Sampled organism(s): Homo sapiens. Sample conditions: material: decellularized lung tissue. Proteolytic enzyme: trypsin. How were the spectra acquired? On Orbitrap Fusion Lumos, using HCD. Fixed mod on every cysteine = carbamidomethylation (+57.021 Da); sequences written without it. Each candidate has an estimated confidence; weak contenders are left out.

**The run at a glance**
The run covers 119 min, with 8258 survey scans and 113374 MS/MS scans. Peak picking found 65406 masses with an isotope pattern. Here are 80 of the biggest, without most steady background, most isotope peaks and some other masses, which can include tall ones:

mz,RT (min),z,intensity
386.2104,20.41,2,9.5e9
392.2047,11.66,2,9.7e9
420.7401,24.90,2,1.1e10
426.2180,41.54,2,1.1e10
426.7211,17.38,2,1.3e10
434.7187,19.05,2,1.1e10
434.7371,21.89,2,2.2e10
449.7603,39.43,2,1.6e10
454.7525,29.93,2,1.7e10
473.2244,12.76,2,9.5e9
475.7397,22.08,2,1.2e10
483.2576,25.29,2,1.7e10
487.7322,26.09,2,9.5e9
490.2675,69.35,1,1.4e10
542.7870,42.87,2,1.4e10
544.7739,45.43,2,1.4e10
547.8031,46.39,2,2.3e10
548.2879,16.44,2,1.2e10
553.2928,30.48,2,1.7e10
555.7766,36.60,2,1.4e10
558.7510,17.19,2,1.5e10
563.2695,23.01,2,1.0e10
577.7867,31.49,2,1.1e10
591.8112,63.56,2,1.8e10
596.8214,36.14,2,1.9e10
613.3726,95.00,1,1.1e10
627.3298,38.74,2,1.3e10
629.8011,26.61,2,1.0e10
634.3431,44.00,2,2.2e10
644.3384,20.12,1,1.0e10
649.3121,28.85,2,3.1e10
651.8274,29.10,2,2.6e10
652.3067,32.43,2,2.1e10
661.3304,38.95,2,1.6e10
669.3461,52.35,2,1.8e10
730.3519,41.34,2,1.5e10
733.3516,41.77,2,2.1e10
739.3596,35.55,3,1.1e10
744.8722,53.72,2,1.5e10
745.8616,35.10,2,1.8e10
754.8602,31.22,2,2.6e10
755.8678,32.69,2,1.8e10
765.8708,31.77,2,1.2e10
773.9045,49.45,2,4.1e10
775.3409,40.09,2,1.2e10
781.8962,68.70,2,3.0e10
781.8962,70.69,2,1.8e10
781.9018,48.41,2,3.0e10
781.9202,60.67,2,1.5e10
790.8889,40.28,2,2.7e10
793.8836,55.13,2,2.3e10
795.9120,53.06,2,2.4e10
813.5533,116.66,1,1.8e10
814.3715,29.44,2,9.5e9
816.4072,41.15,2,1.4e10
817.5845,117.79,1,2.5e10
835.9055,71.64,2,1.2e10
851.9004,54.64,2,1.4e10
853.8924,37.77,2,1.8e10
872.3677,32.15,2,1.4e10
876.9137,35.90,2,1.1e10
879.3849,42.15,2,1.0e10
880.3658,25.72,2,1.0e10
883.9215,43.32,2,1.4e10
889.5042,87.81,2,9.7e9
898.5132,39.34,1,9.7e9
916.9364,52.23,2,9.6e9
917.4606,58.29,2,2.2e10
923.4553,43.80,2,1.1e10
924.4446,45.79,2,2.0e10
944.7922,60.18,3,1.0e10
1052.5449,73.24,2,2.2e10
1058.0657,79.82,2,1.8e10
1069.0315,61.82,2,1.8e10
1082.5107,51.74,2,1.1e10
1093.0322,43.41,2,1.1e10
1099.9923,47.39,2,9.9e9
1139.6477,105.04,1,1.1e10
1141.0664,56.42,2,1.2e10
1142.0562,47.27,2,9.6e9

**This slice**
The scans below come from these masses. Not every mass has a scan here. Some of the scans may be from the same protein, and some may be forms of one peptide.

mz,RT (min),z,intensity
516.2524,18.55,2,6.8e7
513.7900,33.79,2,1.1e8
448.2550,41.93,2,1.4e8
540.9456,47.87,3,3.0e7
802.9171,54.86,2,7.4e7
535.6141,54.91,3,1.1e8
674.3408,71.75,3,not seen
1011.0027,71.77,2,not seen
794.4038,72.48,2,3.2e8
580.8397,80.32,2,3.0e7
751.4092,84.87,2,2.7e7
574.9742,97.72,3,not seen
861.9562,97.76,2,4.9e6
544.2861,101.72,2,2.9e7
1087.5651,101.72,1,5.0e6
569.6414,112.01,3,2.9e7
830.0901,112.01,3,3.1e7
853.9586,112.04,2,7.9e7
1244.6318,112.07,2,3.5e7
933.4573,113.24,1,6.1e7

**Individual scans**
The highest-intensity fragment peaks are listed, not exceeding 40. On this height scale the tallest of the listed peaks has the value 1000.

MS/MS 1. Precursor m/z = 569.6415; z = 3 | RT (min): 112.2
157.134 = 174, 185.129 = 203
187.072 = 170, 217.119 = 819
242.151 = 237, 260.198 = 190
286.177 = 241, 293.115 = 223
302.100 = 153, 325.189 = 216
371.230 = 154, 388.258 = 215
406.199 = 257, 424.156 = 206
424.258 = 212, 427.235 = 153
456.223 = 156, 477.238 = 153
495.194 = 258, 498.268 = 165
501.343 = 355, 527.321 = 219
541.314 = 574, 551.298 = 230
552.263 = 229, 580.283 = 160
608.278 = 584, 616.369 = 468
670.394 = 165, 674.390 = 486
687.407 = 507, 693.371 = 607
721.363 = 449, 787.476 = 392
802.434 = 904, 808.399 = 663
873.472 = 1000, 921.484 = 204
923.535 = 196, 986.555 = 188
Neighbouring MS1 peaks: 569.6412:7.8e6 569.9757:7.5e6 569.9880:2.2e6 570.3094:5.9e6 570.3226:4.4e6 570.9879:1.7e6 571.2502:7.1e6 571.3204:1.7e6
Marked peaks: 260.20 (y2 +LK); 388.26 (y3 +Q); 501.34 (y4 +I); 616.37 (y5 +D); 687.41 (y6 +A); 802.43 (y7 +D); 873.47 (y8 +A); 986.56 (y9 +L); 185.13 (b2 +IA); 608.28 (b5 +MYE); 721.36 (b6 +L); 371.23 (y3-NH3); 541.31 (y10-H2O++); 157.13 (a2); 580.28 (a5); 187.07 (internal AD); 242.15 (internal IQ); 293.12 (internal YE); 302.10 (internal DAD); 406.20 (internal YEL); 424.16 (internal MYE); 495.19 (internal AMYE)
Candidate peptides:
- IAMYELLADADIQLK - 99%
Source protein: Laminin subunit alpha-3 (LAMA3, Q16787)
Looks chimeric with: KADIVFLLDGSINFR, charge 3, m/z 569.99; its peaks: 527.32 (b5); 674.39 (b6); 693.37 (y6); 787.48 (b7); 808.40 (y7); 921.48 (y8)

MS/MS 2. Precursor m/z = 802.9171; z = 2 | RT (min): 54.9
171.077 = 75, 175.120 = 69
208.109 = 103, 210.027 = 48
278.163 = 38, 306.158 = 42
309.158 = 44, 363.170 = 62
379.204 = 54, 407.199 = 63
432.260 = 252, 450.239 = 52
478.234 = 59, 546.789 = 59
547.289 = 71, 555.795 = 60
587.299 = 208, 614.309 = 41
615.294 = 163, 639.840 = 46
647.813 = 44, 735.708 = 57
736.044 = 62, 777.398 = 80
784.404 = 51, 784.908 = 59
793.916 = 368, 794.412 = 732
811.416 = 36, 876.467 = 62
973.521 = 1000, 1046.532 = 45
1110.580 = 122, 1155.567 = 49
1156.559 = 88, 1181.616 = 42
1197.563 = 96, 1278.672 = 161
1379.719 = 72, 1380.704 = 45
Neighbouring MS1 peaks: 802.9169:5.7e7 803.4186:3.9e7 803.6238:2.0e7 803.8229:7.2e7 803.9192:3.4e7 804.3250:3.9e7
Marked peaks: 175.12 (y1 +R); 432.26 (y4 +LSG); 547.29 (y5 +D); 777.40 (y7 +MV); 876.47 (y8 +V); 973.52 (y9 +P); 1110.58 (y10 +H); 555.80 (y10++); 1181.62 (y11 +A); 1278.67 (y12 +P); 639.84 (y12++); 1379.72 (y13 +T); 587.30 (b11++); 546.79 (y10-H2O++); 208.11 (b2-H2O); 309.16 (b3-H2O); 407.20 (b4-NH3); 478.23 (b5-NH3); 614.31 (b6-H2O); 615.29 (b6-NH3); 811.42 (b8-NH3); 1155.57 (b11-H2O); 1156.56 (b11-NH3); 793.92 (precursor-H2O++); 794.41 (precursor-NH3++); 306.16 (internal PAH)
Candidate peptides:
- QPTPAHPVMVDLSGR - 99%
Source protein: Laminin subunit alpha-3 (LAMA3, Q16787)

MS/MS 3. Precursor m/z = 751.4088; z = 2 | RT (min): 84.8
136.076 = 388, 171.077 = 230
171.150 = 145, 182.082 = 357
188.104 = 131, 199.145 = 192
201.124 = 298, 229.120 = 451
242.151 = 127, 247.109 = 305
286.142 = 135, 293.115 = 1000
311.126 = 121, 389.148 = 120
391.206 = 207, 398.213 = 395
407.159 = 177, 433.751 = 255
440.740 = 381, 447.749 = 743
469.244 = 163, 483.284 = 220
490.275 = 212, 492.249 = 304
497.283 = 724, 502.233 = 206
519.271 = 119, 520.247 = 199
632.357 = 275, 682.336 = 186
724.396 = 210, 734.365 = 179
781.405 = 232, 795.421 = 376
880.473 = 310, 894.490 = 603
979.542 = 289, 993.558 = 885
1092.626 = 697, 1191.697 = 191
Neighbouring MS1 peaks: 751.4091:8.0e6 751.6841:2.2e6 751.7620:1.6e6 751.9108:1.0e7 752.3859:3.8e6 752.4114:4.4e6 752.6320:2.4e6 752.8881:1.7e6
Marked peaks: 182.08 (y1 +Y); 311.13 (y2 +E); 632.36 (b6); 795.42 (b7 +Y); 398.21 (b7++); 894.49 (b8 +V); 447.75 (b8++); 993.56 (b9 +V); 497.28 (b9++); 1092.63 (b10 +V); 1191.70 (b11 +V); 293.12 (y2-H2O); 171.15 (internal VV-CO); 199.15 (internal VV); 201.12 (internal VE-CO); 229.12 (internal VE); 519.27 (internal PQVGH); 682.34 (internal PQVGHY); 136.08 (immonium Y)
Candidate peptides:
- IPQVGHYVVVVEY - 95%
Source protein: Laminin subunit alpha-3 (LAMA3, Q16787)

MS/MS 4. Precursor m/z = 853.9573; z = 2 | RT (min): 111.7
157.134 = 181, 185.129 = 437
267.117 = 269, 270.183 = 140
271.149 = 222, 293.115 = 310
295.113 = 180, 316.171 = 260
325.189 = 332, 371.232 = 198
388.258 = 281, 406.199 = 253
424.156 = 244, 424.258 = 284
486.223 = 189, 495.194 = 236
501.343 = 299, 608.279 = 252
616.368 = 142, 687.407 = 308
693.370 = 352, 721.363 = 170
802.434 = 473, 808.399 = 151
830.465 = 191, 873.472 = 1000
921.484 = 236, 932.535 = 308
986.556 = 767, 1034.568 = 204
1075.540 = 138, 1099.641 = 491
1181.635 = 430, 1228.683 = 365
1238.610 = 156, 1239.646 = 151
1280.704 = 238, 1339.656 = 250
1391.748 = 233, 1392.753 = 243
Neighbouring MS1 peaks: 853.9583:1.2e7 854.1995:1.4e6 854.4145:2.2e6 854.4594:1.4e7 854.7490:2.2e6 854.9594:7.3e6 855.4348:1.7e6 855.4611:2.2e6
The same neutral mass as scan 1, at another charge. Shared peaks include scan 1's b6, y3, y4, y5, y6, y7, y8 and y9.
Marked peaks: 388.26 (y3 +QLK); 501.34 (y4 +I); 616.37 (y5 +D); 687.41 (y6 +A); 802.43 (y7 +D); 873.47 (y8 +A); 986.56 (y9 +L); 1099.64 (y10 +L); 1228.68 (y11 +E); 1391.75 (y12 +Y); 185.13 (b2 +IA); 316.17 (b3 +M); 608.28 (b5 +YE); 721.36 (b6 +L); 371.23 (y3-NH3); 157.13 (a2); 693.37 (a6); 267.12 (internal MY-CO); 293.12 (internal YE); 295.11 (internal MY); 406.20 (internal YEL); 424.16 (internal MYE); 495.19 (internal AMYE); 1392.75 (y12 isotope)
Candidate peptides:
- IAMYELLADADIQLK - 99%
Source protein: Laminin subunit alpha-3 (LAMA3, Q16787)
Looks chimeric with: VAVVTYNNEVTTEIR, charge 2, m/z 854.45; its peaks: 270.18 (b3); 1075.54 (y9); 1238.61 (y10); 1339.66 (y11)

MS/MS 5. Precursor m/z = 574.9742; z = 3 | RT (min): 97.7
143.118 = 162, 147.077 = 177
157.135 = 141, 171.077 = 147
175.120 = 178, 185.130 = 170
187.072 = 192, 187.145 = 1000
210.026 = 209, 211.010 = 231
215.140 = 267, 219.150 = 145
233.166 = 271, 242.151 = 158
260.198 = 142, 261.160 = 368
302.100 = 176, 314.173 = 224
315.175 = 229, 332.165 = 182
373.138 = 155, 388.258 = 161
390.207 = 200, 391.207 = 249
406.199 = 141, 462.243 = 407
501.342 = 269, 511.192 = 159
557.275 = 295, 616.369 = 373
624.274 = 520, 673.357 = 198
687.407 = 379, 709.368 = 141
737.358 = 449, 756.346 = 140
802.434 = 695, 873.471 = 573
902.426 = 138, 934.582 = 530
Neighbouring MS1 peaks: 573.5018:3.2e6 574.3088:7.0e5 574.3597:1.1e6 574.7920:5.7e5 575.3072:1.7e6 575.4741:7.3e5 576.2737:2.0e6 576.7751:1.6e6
Compared with scan 1, the neutral mass is about 16.00 Da heavier. The peaks in common include scan 1's b2, y2, y3, y4, y5, y6, y7 and y8. Moved by the same mass: scan 1's b5 to 624.27, b6 to 737.36.
Marked peaks: 260.20 (y2 +LK); 388.26 (y3 +Q); 501.34 (y4 +I); 616.37 (y5 +D); 687.41 (y6 +A); 802.43 (y7 +D); 873.47 (y8 +A); 185.13 (b2 +IA); 332.17 (b3 +M[Oxidation]); 624.27 (b5 +YE); 737.36 (b6 +L); 673.36 (b6-CH4SO); 157.14 (a2); 302.10 (internal DAD); 373.14 (internal ADAD); 406.20 (internal YEL); 511.19 (internal AM[Oxidation]YE)
Candidate peptides:
- IAM[Oxidation]YELLADADIQLK - 99%
Source protein: Laminin subunit alpha-3 (LAMA3, Q16787)

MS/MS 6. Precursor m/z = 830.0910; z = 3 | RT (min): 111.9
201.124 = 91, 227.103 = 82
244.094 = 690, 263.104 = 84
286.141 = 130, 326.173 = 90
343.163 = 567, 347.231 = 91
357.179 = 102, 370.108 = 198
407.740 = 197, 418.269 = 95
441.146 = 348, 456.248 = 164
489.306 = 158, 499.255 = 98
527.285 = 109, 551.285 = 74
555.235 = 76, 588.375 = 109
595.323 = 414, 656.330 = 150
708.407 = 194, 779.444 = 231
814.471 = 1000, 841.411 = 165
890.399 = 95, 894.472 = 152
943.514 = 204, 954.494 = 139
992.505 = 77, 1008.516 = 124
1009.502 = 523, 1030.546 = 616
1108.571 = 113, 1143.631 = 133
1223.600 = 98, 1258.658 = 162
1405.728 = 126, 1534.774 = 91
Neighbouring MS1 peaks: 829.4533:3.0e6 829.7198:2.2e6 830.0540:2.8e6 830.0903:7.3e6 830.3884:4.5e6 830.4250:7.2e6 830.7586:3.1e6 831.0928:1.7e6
Marked peaks: 347.23 (y3 +TVK); 418.27 (y4 +A); 489.31 (y5 +A); 588.38 (y6 +V); 814.47 (y8 +PE); 407.74 (y8++); 943.51 (y9 +E); 1030.55 (y10 +S); 1143.63 (y11 +I); 1258.66 (y12 +D); 1405.73 (y13 +F); 1534.77 (y14 +E); 244.09 (b2 +DQ); 343.16 (b3 +V); 456.25 (b4 +I); 527.29 (b5 +A); 656.33 (b6 +E); 841.41 (b8 +GQ); 954.49 (b9 +I); 201.12 (y4-NH3++); 227.10 (internal EP); 263.10 (internal FD); 326.17 (internal PEV)
Candidate peptides:
- DQVIAEGQIEFDISEPEVAATVK - 99%
Source protein: Laminin subunit alpha-3 (LAMA3, Q16787)

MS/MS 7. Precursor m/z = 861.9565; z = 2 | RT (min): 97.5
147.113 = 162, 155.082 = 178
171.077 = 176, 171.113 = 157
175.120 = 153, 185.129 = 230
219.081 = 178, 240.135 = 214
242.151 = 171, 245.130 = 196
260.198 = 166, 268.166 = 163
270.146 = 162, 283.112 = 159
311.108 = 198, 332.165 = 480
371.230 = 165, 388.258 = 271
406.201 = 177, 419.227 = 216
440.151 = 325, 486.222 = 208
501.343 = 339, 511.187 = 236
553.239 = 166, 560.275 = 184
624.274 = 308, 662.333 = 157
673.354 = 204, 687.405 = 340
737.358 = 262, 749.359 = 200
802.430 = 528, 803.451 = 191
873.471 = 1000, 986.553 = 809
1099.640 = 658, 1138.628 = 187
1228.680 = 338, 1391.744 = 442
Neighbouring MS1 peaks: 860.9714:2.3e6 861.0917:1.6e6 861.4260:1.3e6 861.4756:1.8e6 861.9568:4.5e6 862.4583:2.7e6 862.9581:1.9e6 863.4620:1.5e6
The same neutral mass as scan 5, in a different charge state and at about the same time. Recurring here: scan 5's b5, b6, y2, y3, y4, y6, y7 and y8.
Marked peaks: 147.11 (y1 +K); 260.20 (y2 +L); 388.26 (y3 +Q); 501.34 (y4 +I); 687.41 (y6 +AD); 802.43 (y7 +D); 873.47 (y8 +A); 986.55 (y9 +L); 1099.64 (y10 +L); 1228.68 (y11 +E); 1391.74 (y12 +Y); 185.13 (b2 +IA); 332.17 (b3 +M[Oxidation]); 624.27 (b5 +YE); 737.36 (b6 +L); 371.23 (y3-NH3); 268.17 (b3-CH4SO); 560.28 (b5-CH4SO); 673.35 (b6-CH4SO); 219.08 (internal AM[Oxidation]); 242.15 (internal IQ); 283.11 (internal M[Oxidation]Y-CO); 311.11 (internal M[Oxidation]Y); 406.20 (internal YEL); 440.15 (internal M[Oxidation]YE); 511.19 (internal AM[Oxidation]YE); 553.24 (internal M[Oxidation]YEL)
Candidate peptides:
- IAM[Oxidation]YELLADADIQLK - 99%
Source protein: Laminin subunit alpha-3 (LAMA3, Q16787)

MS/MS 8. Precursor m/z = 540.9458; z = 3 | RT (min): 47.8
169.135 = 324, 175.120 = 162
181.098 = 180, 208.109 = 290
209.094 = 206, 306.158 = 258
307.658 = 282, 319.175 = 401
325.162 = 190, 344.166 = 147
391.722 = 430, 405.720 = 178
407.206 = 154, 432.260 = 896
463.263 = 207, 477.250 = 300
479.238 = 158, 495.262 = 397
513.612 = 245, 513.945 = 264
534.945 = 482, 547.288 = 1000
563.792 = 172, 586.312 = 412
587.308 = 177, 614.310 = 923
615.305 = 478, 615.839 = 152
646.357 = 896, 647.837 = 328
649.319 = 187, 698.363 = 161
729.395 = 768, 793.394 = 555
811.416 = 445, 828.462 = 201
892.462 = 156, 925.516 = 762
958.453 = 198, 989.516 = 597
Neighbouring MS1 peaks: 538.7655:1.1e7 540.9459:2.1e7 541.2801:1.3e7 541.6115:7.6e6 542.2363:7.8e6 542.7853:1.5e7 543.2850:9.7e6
Relative to scan 2, this peptide measures about 16.00 Da heavier. The peaks in common include scan 2's y1, y4 and y5. Moved by the same mass, divided by the ion's charge: that scan's y7 to 793.39, y8 to 892.46, y9 to 989.52, y10++ to 563.79, y12++ to 647.84.
Marked peaks: 175.12 (y1 +R); 319.18 (y3 +SG); 432.26 (y4 +L); 547.29 (y5 +D); 646.36 (y6 +V); 793.39 (y7 +M[Oxidation]); 892.46 (y8 +V); 989.52 (y9 +P); 563.79 (y10++ +H); 647.84 (y12++ +PA); 698.36 (y13++ +T); 495.26 (b5); 729.40 (y7-CH4SO); 828.46 (y8-CH4SO); 925.52 (y9-CH4SO); 615.84 (y12-CH4SO++); 208.11 (b2-H2O); 209.09 (b2-NH3); 477.25 (b5-H2O); 614.31 (b6-H2O); 307.66 (b6-H2O++); 811.42 (b8-NH3); 405.72 (b8-H2O++); 958.45 (b9-NH3); 479.24 (b9-H2O++); 534.95 (precursor-H2O+++); 306.16 (internal PAH); 344.17 (internal PVM[Oxidation]); 407.21 (internal TPAH); 649.32 (internal PAHPVM[Oxidation])
Candidate peptides:
- QPTPAHPVM[Oxidation]VDLSGR - 99%
Source protein: Laminin subunit alpha-3 (LAMA3, Q16787)

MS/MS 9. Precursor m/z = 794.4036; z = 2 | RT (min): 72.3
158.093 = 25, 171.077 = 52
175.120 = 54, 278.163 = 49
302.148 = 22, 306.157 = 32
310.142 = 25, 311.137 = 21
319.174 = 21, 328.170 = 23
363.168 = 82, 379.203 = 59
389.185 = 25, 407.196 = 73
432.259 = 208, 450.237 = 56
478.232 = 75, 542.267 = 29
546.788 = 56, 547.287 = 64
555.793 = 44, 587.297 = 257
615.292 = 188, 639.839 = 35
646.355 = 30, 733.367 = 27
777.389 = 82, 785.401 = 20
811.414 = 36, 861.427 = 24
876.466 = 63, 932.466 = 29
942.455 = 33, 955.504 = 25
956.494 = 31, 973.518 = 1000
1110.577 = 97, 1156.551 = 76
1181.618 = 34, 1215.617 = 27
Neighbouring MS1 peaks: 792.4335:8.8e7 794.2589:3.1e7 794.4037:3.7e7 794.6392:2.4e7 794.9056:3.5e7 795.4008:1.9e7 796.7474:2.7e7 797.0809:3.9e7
Against scan 2, the neutral mass is about 17.03 Da lighter. Shared peaks include scan 2's y5, y7, y8, y9, y10, y10++, y11 and y12++.
Marked peaks: 175.12 (y1 +R); 319.17 (y3 +SG); 432.26 (y4 +L); 547.29 (y5 +D); 646.36 (y6 +V); 777.39 (y7 +M); 876.47 (y8 +V); 973.52 (y9 +P); 1110.58 (y10 +H); 555.79 (y10++); 1181.62 (y11 +A); 639.84 (y12++ +P); 310.14 (b3 +[Gln->pyro-Glu]-QPT); 407.20 (b4 +P); 478.23 (b5 +A); 615.29 (b6 +H); 811.41 (b8 +PV); 942.46 (b9 +M); 1156.55 (b11 +VD); 158.09 (y1-NH3); 302.15 (y3-NH3); 955.50 (y9-H2O); 956.49 (y9-NH3); 546.79 (y10-H2O++); 389.19 (b4-H2O); 379.20 (a4); 450.24 (a5); 587.30 (a6); 785.40 (precursor-H2O++); 306.16 (internal PAH); 328.17 (internal PVM); 542.27 (internal PVMVD)
Candidate peptides:
- [Gln->pyro-Glu]-QPTPAHPVMVDLSGR - 99%
Source protein: Laminin subunit alpha-3 (LAMA3, Q16787)

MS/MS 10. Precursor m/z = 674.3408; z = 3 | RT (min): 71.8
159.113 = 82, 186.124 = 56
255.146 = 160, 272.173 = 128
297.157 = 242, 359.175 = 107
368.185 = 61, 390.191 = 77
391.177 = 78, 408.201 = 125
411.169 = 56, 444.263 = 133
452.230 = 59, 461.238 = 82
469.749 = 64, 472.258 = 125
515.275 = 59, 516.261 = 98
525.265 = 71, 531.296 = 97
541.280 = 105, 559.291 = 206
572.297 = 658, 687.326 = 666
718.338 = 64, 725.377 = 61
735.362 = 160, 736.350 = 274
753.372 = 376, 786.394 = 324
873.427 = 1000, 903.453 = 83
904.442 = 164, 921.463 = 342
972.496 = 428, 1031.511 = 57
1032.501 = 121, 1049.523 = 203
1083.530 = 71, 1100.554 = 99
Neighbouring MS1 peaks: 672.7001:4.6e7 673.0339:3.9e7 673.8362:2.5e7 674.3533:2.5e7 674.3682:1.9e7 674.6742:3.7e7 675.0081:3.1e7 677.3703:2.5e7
Marked peaks: 272.17 (y2 +PR); 515.28 (y4 +GW); 572.30 (y5 +G); 687.33 (y6 +D); 786.39 (y7 +V); 873.43 (y8 +S); 972.50 (y9 +V); 1100.55 (y10 +Q); 408.20 (b4); 753.37 (b7 +PTF); 921.46 (b9 +PA); 461.24 (b9++); 1049.52 (b10 +Q); 525.27 (b10++); 255.15 (y2-NH3); 1083.53 (y10-NH3); 390.19 (b4-H2O); 391.18 (b4-NH3); 735.36 (b7-H2O); 736.35 (b7-NH3); 368.19 (b7-H2O++); 903.45 (b9-H2O); 904.44 (b9-NH3); 452.23 (b9-H2O++); 1031.51 (b10-H2O); 1032.50 (b10-NH3); 516.26 (b10-H2O++); 725.38 (a7); 297.16 (internal PAQ)
Candidate peptides:
- QAAHPTFPAQVSVDGGWPR - 99%
Source protein: Laminin subunit alpha-3 (LAMA3, Q16787)

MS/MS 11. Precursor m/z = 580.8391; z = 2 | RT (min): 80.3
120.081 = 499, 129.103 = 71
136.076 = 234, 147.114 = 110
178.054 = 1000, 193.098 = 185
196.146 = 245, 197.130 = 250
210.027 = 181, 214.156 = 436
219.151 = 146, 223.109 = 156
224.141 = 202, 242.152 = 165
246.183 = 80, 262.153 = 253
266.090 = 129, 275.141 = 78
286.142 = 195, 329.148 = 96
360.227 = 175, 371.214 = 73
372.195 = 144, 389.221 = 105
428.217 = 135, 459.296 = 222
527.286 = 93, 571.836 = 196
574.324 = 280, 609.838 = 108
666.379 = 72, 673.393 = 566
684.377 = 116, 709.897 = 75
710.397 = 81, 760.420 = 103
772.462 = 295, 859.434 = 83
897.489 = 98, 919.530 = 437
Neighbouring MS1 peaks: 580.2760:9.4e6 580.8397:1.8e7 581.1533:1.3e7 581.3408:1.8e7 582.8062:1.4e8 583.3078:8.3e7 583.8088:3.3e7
Marked peaks: 147.11 (y1 +K); 246.18 (y2 +V); 360.23 (y3 +N); 459.30 (y4 +V); 574.32 (y5 +D); 673.39 (y6 +V); 772.46 (y7 +V); 919.53 (y8 +F); 242.15 (b2 +QL); 389.22 (b3 +F); 129.10 (y1-H2O); 224.14 (b2-H2O); 371.21 (b3-H2O); 372.20 (b3-NH3); 684.38 (b6-H2O); 897.49 (b8-H2O); 214.16 (a2); 571.84 (precursor-H2O++); 329.15 (internal DVN); 428.22 (internal VDVN); 120.08 (immonium F)
Candidate peptides:
- QLFVVDVNVK - 99%
Source protein: Laminin subunit alpha-3 (LAMA3, Q16787)

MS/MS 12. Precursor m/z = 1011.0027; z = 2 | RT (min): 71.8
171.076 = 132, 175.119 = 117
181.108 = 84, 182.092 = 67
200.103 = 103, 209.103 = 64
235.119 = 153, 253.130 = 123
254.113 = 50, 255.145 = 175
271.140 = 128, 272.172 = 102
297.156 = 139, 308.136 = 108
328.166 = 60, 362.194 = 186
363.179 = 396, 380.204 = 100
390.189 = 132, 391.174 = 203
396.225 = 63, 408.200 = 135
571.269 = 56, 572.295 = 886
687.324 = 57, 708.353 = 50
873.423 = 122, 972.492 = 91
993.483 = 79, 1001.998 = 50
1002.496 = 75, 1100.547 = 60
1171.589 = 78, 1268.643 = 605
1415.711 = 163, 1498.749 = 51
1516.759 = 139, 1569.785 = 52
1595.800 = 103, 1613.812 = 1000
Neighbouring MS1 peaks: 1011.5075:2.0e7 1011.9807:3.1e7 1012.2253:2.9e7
Same neutral mass as scan 10, at another charge and at about the same time. The peaks in common include that scan's b4, y2, y5, y6, y8, y9 and y10.
Marked peaks: 175.12 (y1 +R); 272.17 (y2 +P); 572.30 (y5 +GGW); 687.32 (y6 +D); 873.42 (y8 +SV); 972.49 (y9 +V); 1100.55 (y10 +Q); 1171.59 (y11 +A); 1268.64 (y12 +P); 1415.71 (y13 +F); 708.35 (y13++); 1516.76 (y14 +T); 1613.81 (y15 +P); 200.10 (b2 +QA); 271.14 (b3 +A); 408.20 (b4 +H); 255.15 (y2-NH3); 1498.75 (y14-H2O); 1595.80 (y15-H2O); 182.09 (b2-H2O); 253.13 (b3-H2O); 254.11 (b3-NH3); 390.19 (b4-H2O); 391.17 (b4-NH3); 380.20 (a4); 1002.00 (precursor-H2O++); 1002.50 (precursor-NH3++); 181.11 (internal AH-CO); 209.10 (internal AH); 235.12 (internal HP); 297.16 (internal PAQ); 396.23 (internal PAQV)
Candidate peptides:
- QAAHPTFPAQVSVDGGWPR - 99%
Source protein: Laminin subunit alpha-3 (LAMA3, Q16787)

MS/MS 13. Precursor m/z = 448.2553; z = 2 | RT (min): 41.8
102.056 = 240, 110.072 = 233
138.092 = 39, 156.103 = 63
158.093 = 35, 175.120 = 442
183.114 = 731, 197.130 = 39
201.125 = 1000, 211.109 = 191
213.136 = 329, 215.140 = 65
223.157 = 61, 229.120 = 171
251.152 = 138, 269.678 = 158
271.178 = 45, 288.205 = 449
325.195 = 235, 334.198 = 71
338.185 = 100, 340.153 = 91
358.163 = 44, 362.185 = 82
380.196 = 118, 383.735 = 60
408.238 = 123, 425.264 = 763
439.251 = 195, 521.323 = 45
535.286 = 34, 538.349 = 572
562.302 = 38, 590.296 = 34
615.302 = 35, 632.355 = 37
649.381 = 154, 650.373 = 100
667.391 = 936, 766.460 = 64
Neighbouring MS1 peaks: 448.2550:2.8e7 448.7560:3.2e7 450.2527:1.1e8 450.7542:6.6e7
Marked peaks: 175.12 (y1 +R); 288.21 (y2 +L); 425.26 (y3 +H); 538.35 (y4 +L); 269.68 (y4++); 667.39 (y5 +E); 334.20 (y5++); 766.46 (y6 +V); 383.74 (y6++); 229.12 (b2 +EV); 358.16 (b3 +E); 158.09 (y1-NH3); 271.18 (y2-NH3); 408.24 (y3-NH3); 521.32 (y4-NH3); 649.38 (y5-H2O); 650.37 (y5-NH3); 325.20 (y5-H2O++); 211.11 (b2-H2O); 340.15 (b3-H2O); 590.30 (b5-H2O); 102.06 (a1); 201.13 (a2); 439.25 (precursor-H2O++); 223.16 (internal LH-CO); 251.15 (internal LH); 362.19 (internal ELH-H2O); 380.20 (internal ELH); 110.07 (immonium H)
Candidate peptides:
- EVELHLR - 99%
Source protein: Laminin subunit alpha-3 (LAMA3, Q16787)

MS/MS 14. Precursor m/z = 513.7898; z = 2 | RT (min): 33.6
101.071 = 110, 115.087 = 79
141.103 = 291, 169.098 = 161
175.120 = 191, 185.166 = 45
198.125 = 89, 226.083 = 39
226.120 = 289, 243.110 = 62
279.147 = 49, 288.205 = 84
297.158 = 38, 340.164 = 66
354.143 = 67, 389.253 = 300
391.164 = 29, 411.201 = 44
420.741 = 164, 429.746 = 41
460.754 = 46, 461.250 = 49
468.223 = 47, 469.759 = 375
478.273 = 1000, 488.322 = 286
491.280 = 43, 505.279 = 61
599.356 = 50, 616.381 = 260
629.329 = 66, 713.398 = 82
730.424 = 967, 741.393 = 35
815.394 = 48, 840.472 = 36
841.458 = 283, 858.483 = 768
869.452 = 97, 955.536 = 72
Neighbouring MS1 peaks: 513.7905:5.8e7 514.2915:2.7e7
Marked peaks: 175.12 (y1 +R); 288.21 (y2 +L); 389.25 (y3 +T); 488.32 (y4 +V); 616.38 (y5 +Q); 730.42 (y6 +N); 858.48 (y7 +Q); 429.75 (y7++); 955.54 (y8 +P); 478.27 (y8++); 169.10 (b2 +AP); 297.16 (b3 +Q); 411.20 (b4 +N); 599.36 (y5-NH3); 713.40 (y6-NH3); 840.47 (y7-H2O); 841.46 (y7-NH3); 420.74 (y7-H2O++); 469.76 (y8-NH3++); 279.15 (b3-H2O); 141.10 (a2); 505.28 (precursor-NH3++); 198.13 (internal PQ-CO); 226.12 (internal PQ); 243.11 (internal QN); 340.16 (internal PQN); 468.22 (internal PQNQ); 101.07 (immonium Q)
Candidate peptides:
- APQNQVTLR - 99%
Source protein: Laminin subunit alpha-3 (LAMA3, Q16787)

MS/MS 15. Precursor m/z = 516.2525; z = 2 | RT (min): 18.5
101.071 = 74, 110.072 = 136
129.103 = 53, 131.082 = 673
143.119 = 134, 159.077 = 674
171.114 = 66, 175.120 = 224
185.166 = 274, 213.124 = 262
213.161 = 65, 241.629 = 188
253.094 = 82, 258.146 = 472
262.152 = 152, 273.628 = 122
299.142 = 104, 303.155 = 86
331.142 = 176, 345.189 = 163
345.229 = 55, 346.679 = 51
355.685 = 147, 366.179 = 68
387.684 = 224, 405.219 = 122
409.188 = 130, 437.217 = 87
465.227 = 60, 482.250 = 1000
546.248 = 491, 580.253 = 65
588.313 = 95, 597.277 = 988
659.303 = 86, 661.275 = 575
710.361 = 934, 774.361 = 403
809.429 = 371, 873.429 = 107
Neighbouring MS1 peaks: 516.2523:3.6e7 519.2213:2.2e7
Marked peaks: 175.12 (y1 +R); 262.15 (y2 +S); 409.19 (y3 +M[Oxidation]); 546.25 (y4 +H); 273.63 (y4++); 661.28 (y5 +D); 331.14 (y5++); 774.36 (y6 +I); 387.68 (y6++); 873.43 (y7 +V); 437.22 (y7++); 159.08 (b2 +SA); 258.15 (b3 +V); 345.19 (y3-CH4SO); 482.25 (y4-CH4SO); 241.63 (y4-CH4SO++); 597.28 (y5-CH4SO); 299.14 (y5-CH4SO++); 710.36 (y6-CH4SO); 355.69 (y6-CH4SO++); 809.43 (y7-CH4SO); 405.22 (y7-CH4SO++); 303.16 (b6-H2O++); 131.08 (a2); 143.12 (internal AV-CO); 171.11 (internal AV); 185.17 (internal VI-CO); 213.16 (internal VI); 253.09 (internal DH); 366.18 (internal IDH); 110.07 (immonium H)
Candidate peptides:
- SAVIDHM[Oxidation]SR - 99%
Source protein: Laminin subunit alpha-3 (LAMA3, Q16787)

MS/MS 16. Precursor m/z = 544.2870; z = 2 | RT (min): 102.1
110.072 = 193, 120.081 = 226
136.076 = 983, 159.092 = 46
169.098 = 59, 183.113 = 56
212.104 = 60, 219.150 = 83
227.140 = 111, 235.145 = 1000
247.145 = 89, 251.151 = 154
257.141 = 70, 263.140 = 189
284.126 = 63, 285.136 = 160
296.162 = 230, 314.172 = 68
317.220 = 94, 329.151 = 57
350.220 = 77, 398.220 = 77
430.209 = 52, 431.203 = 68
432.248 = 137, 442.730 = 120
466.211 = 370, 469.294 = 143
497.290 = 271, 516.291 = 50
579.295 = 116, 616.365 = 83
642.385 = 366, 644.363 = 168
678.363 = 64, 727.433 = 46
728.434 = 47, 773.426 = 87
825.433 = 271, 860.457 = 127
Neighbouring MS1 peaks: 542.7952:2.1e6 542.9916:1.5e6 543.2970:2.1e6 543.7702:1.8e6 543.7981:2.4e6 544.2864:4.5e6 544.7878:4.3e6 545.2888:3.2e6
Marked peaks: 329.15 (y2 +FY); 466.21 (y3 +H); 579.30 (y4 +I); 678.36 (y5 +V); 825.43 (y6 +F); 263.14 (b2 +YV); 235.15 (a2); 219.15 (internal VF-CO); 247.15 (internal VF); 251.15 (internal IH); 257.14 (internal HF-CO); 285.14 (internal HF); 350.22 (internal VIH); 398.22 (internal IHF); 497.29 (internal FVIH); 110.07 (immonium H); 120.08 (immonium F); 136.08 (immonium Y)
Candidate peptides:
- YVFVIHFY - 99%
Source protein: Laminin subunit alpha-3 (LAMA3, Q16787)

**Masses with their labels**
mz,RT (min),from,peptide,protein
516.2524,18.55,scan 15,SAVIDHM[Oxidation]SR,LAMA3
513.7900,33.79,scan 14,APQNQVTLR,LAMA3
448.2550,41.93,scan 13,EVELHLR,LAMA3
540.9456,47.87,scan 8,QPTPAHPVM[Oxidation]VDLSGR,LAMA3
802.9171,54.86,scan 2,QPTPAHPVMVDLSGR,LAMA3
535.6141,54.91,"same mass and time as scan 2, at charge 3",QPTPAHPVMVDLSGR,LAMA3
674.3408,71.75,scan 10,QAAHPTFPAQVSVDGGWPR,LAMA3
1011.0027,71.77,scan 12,QAAHPTFPAQVSVDGGWPR,LAMA3
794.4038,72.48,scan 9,[Gln->pyro-Glu]-QPTPAHPVMVDLSGR,LAMA3
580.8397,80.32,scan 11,QLFVVDVNVK,LAMA3
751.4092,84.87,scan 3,IPQVGHYVVVVEY,LAMA3
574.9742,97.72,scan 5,IAM[Oxidation]YELLADADIQLK,LAMA3
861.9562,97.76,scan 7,IAM[Oxidation]YELLADADIQLK,LAMA3
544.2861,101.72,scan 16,YVFVIHFY,LAMA3
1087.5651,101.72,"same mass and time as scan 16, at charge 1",YVFVIHFY,LAMA3
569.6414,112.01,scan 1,IAMYELLADADIQLK,LAMA3
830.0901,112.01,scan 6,DQVIAEGQIEFDISEPEVAATVK,LAMA3
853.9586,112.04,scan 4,IAMYELLADADIQLK,LAMA3
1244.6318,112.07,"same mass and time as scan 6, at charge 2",DQVIAEGQIEFDISEPEVAATVK,LAMA3
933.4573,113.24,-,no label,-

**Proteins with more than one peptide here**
- Scans 1, 2, 3, 4, 5, 6, 7, 8, 9, 10, 11, 12, 13, 14, 15 and 16: 10 peptides of Laminin subunit alpha-3 (LAMA3, Q16787). These scans cover residues 926-947, 950-962, 968-977, 1000-1023, 1110-1118, 1127-1153 and 1170-1192 of its 3333 residues.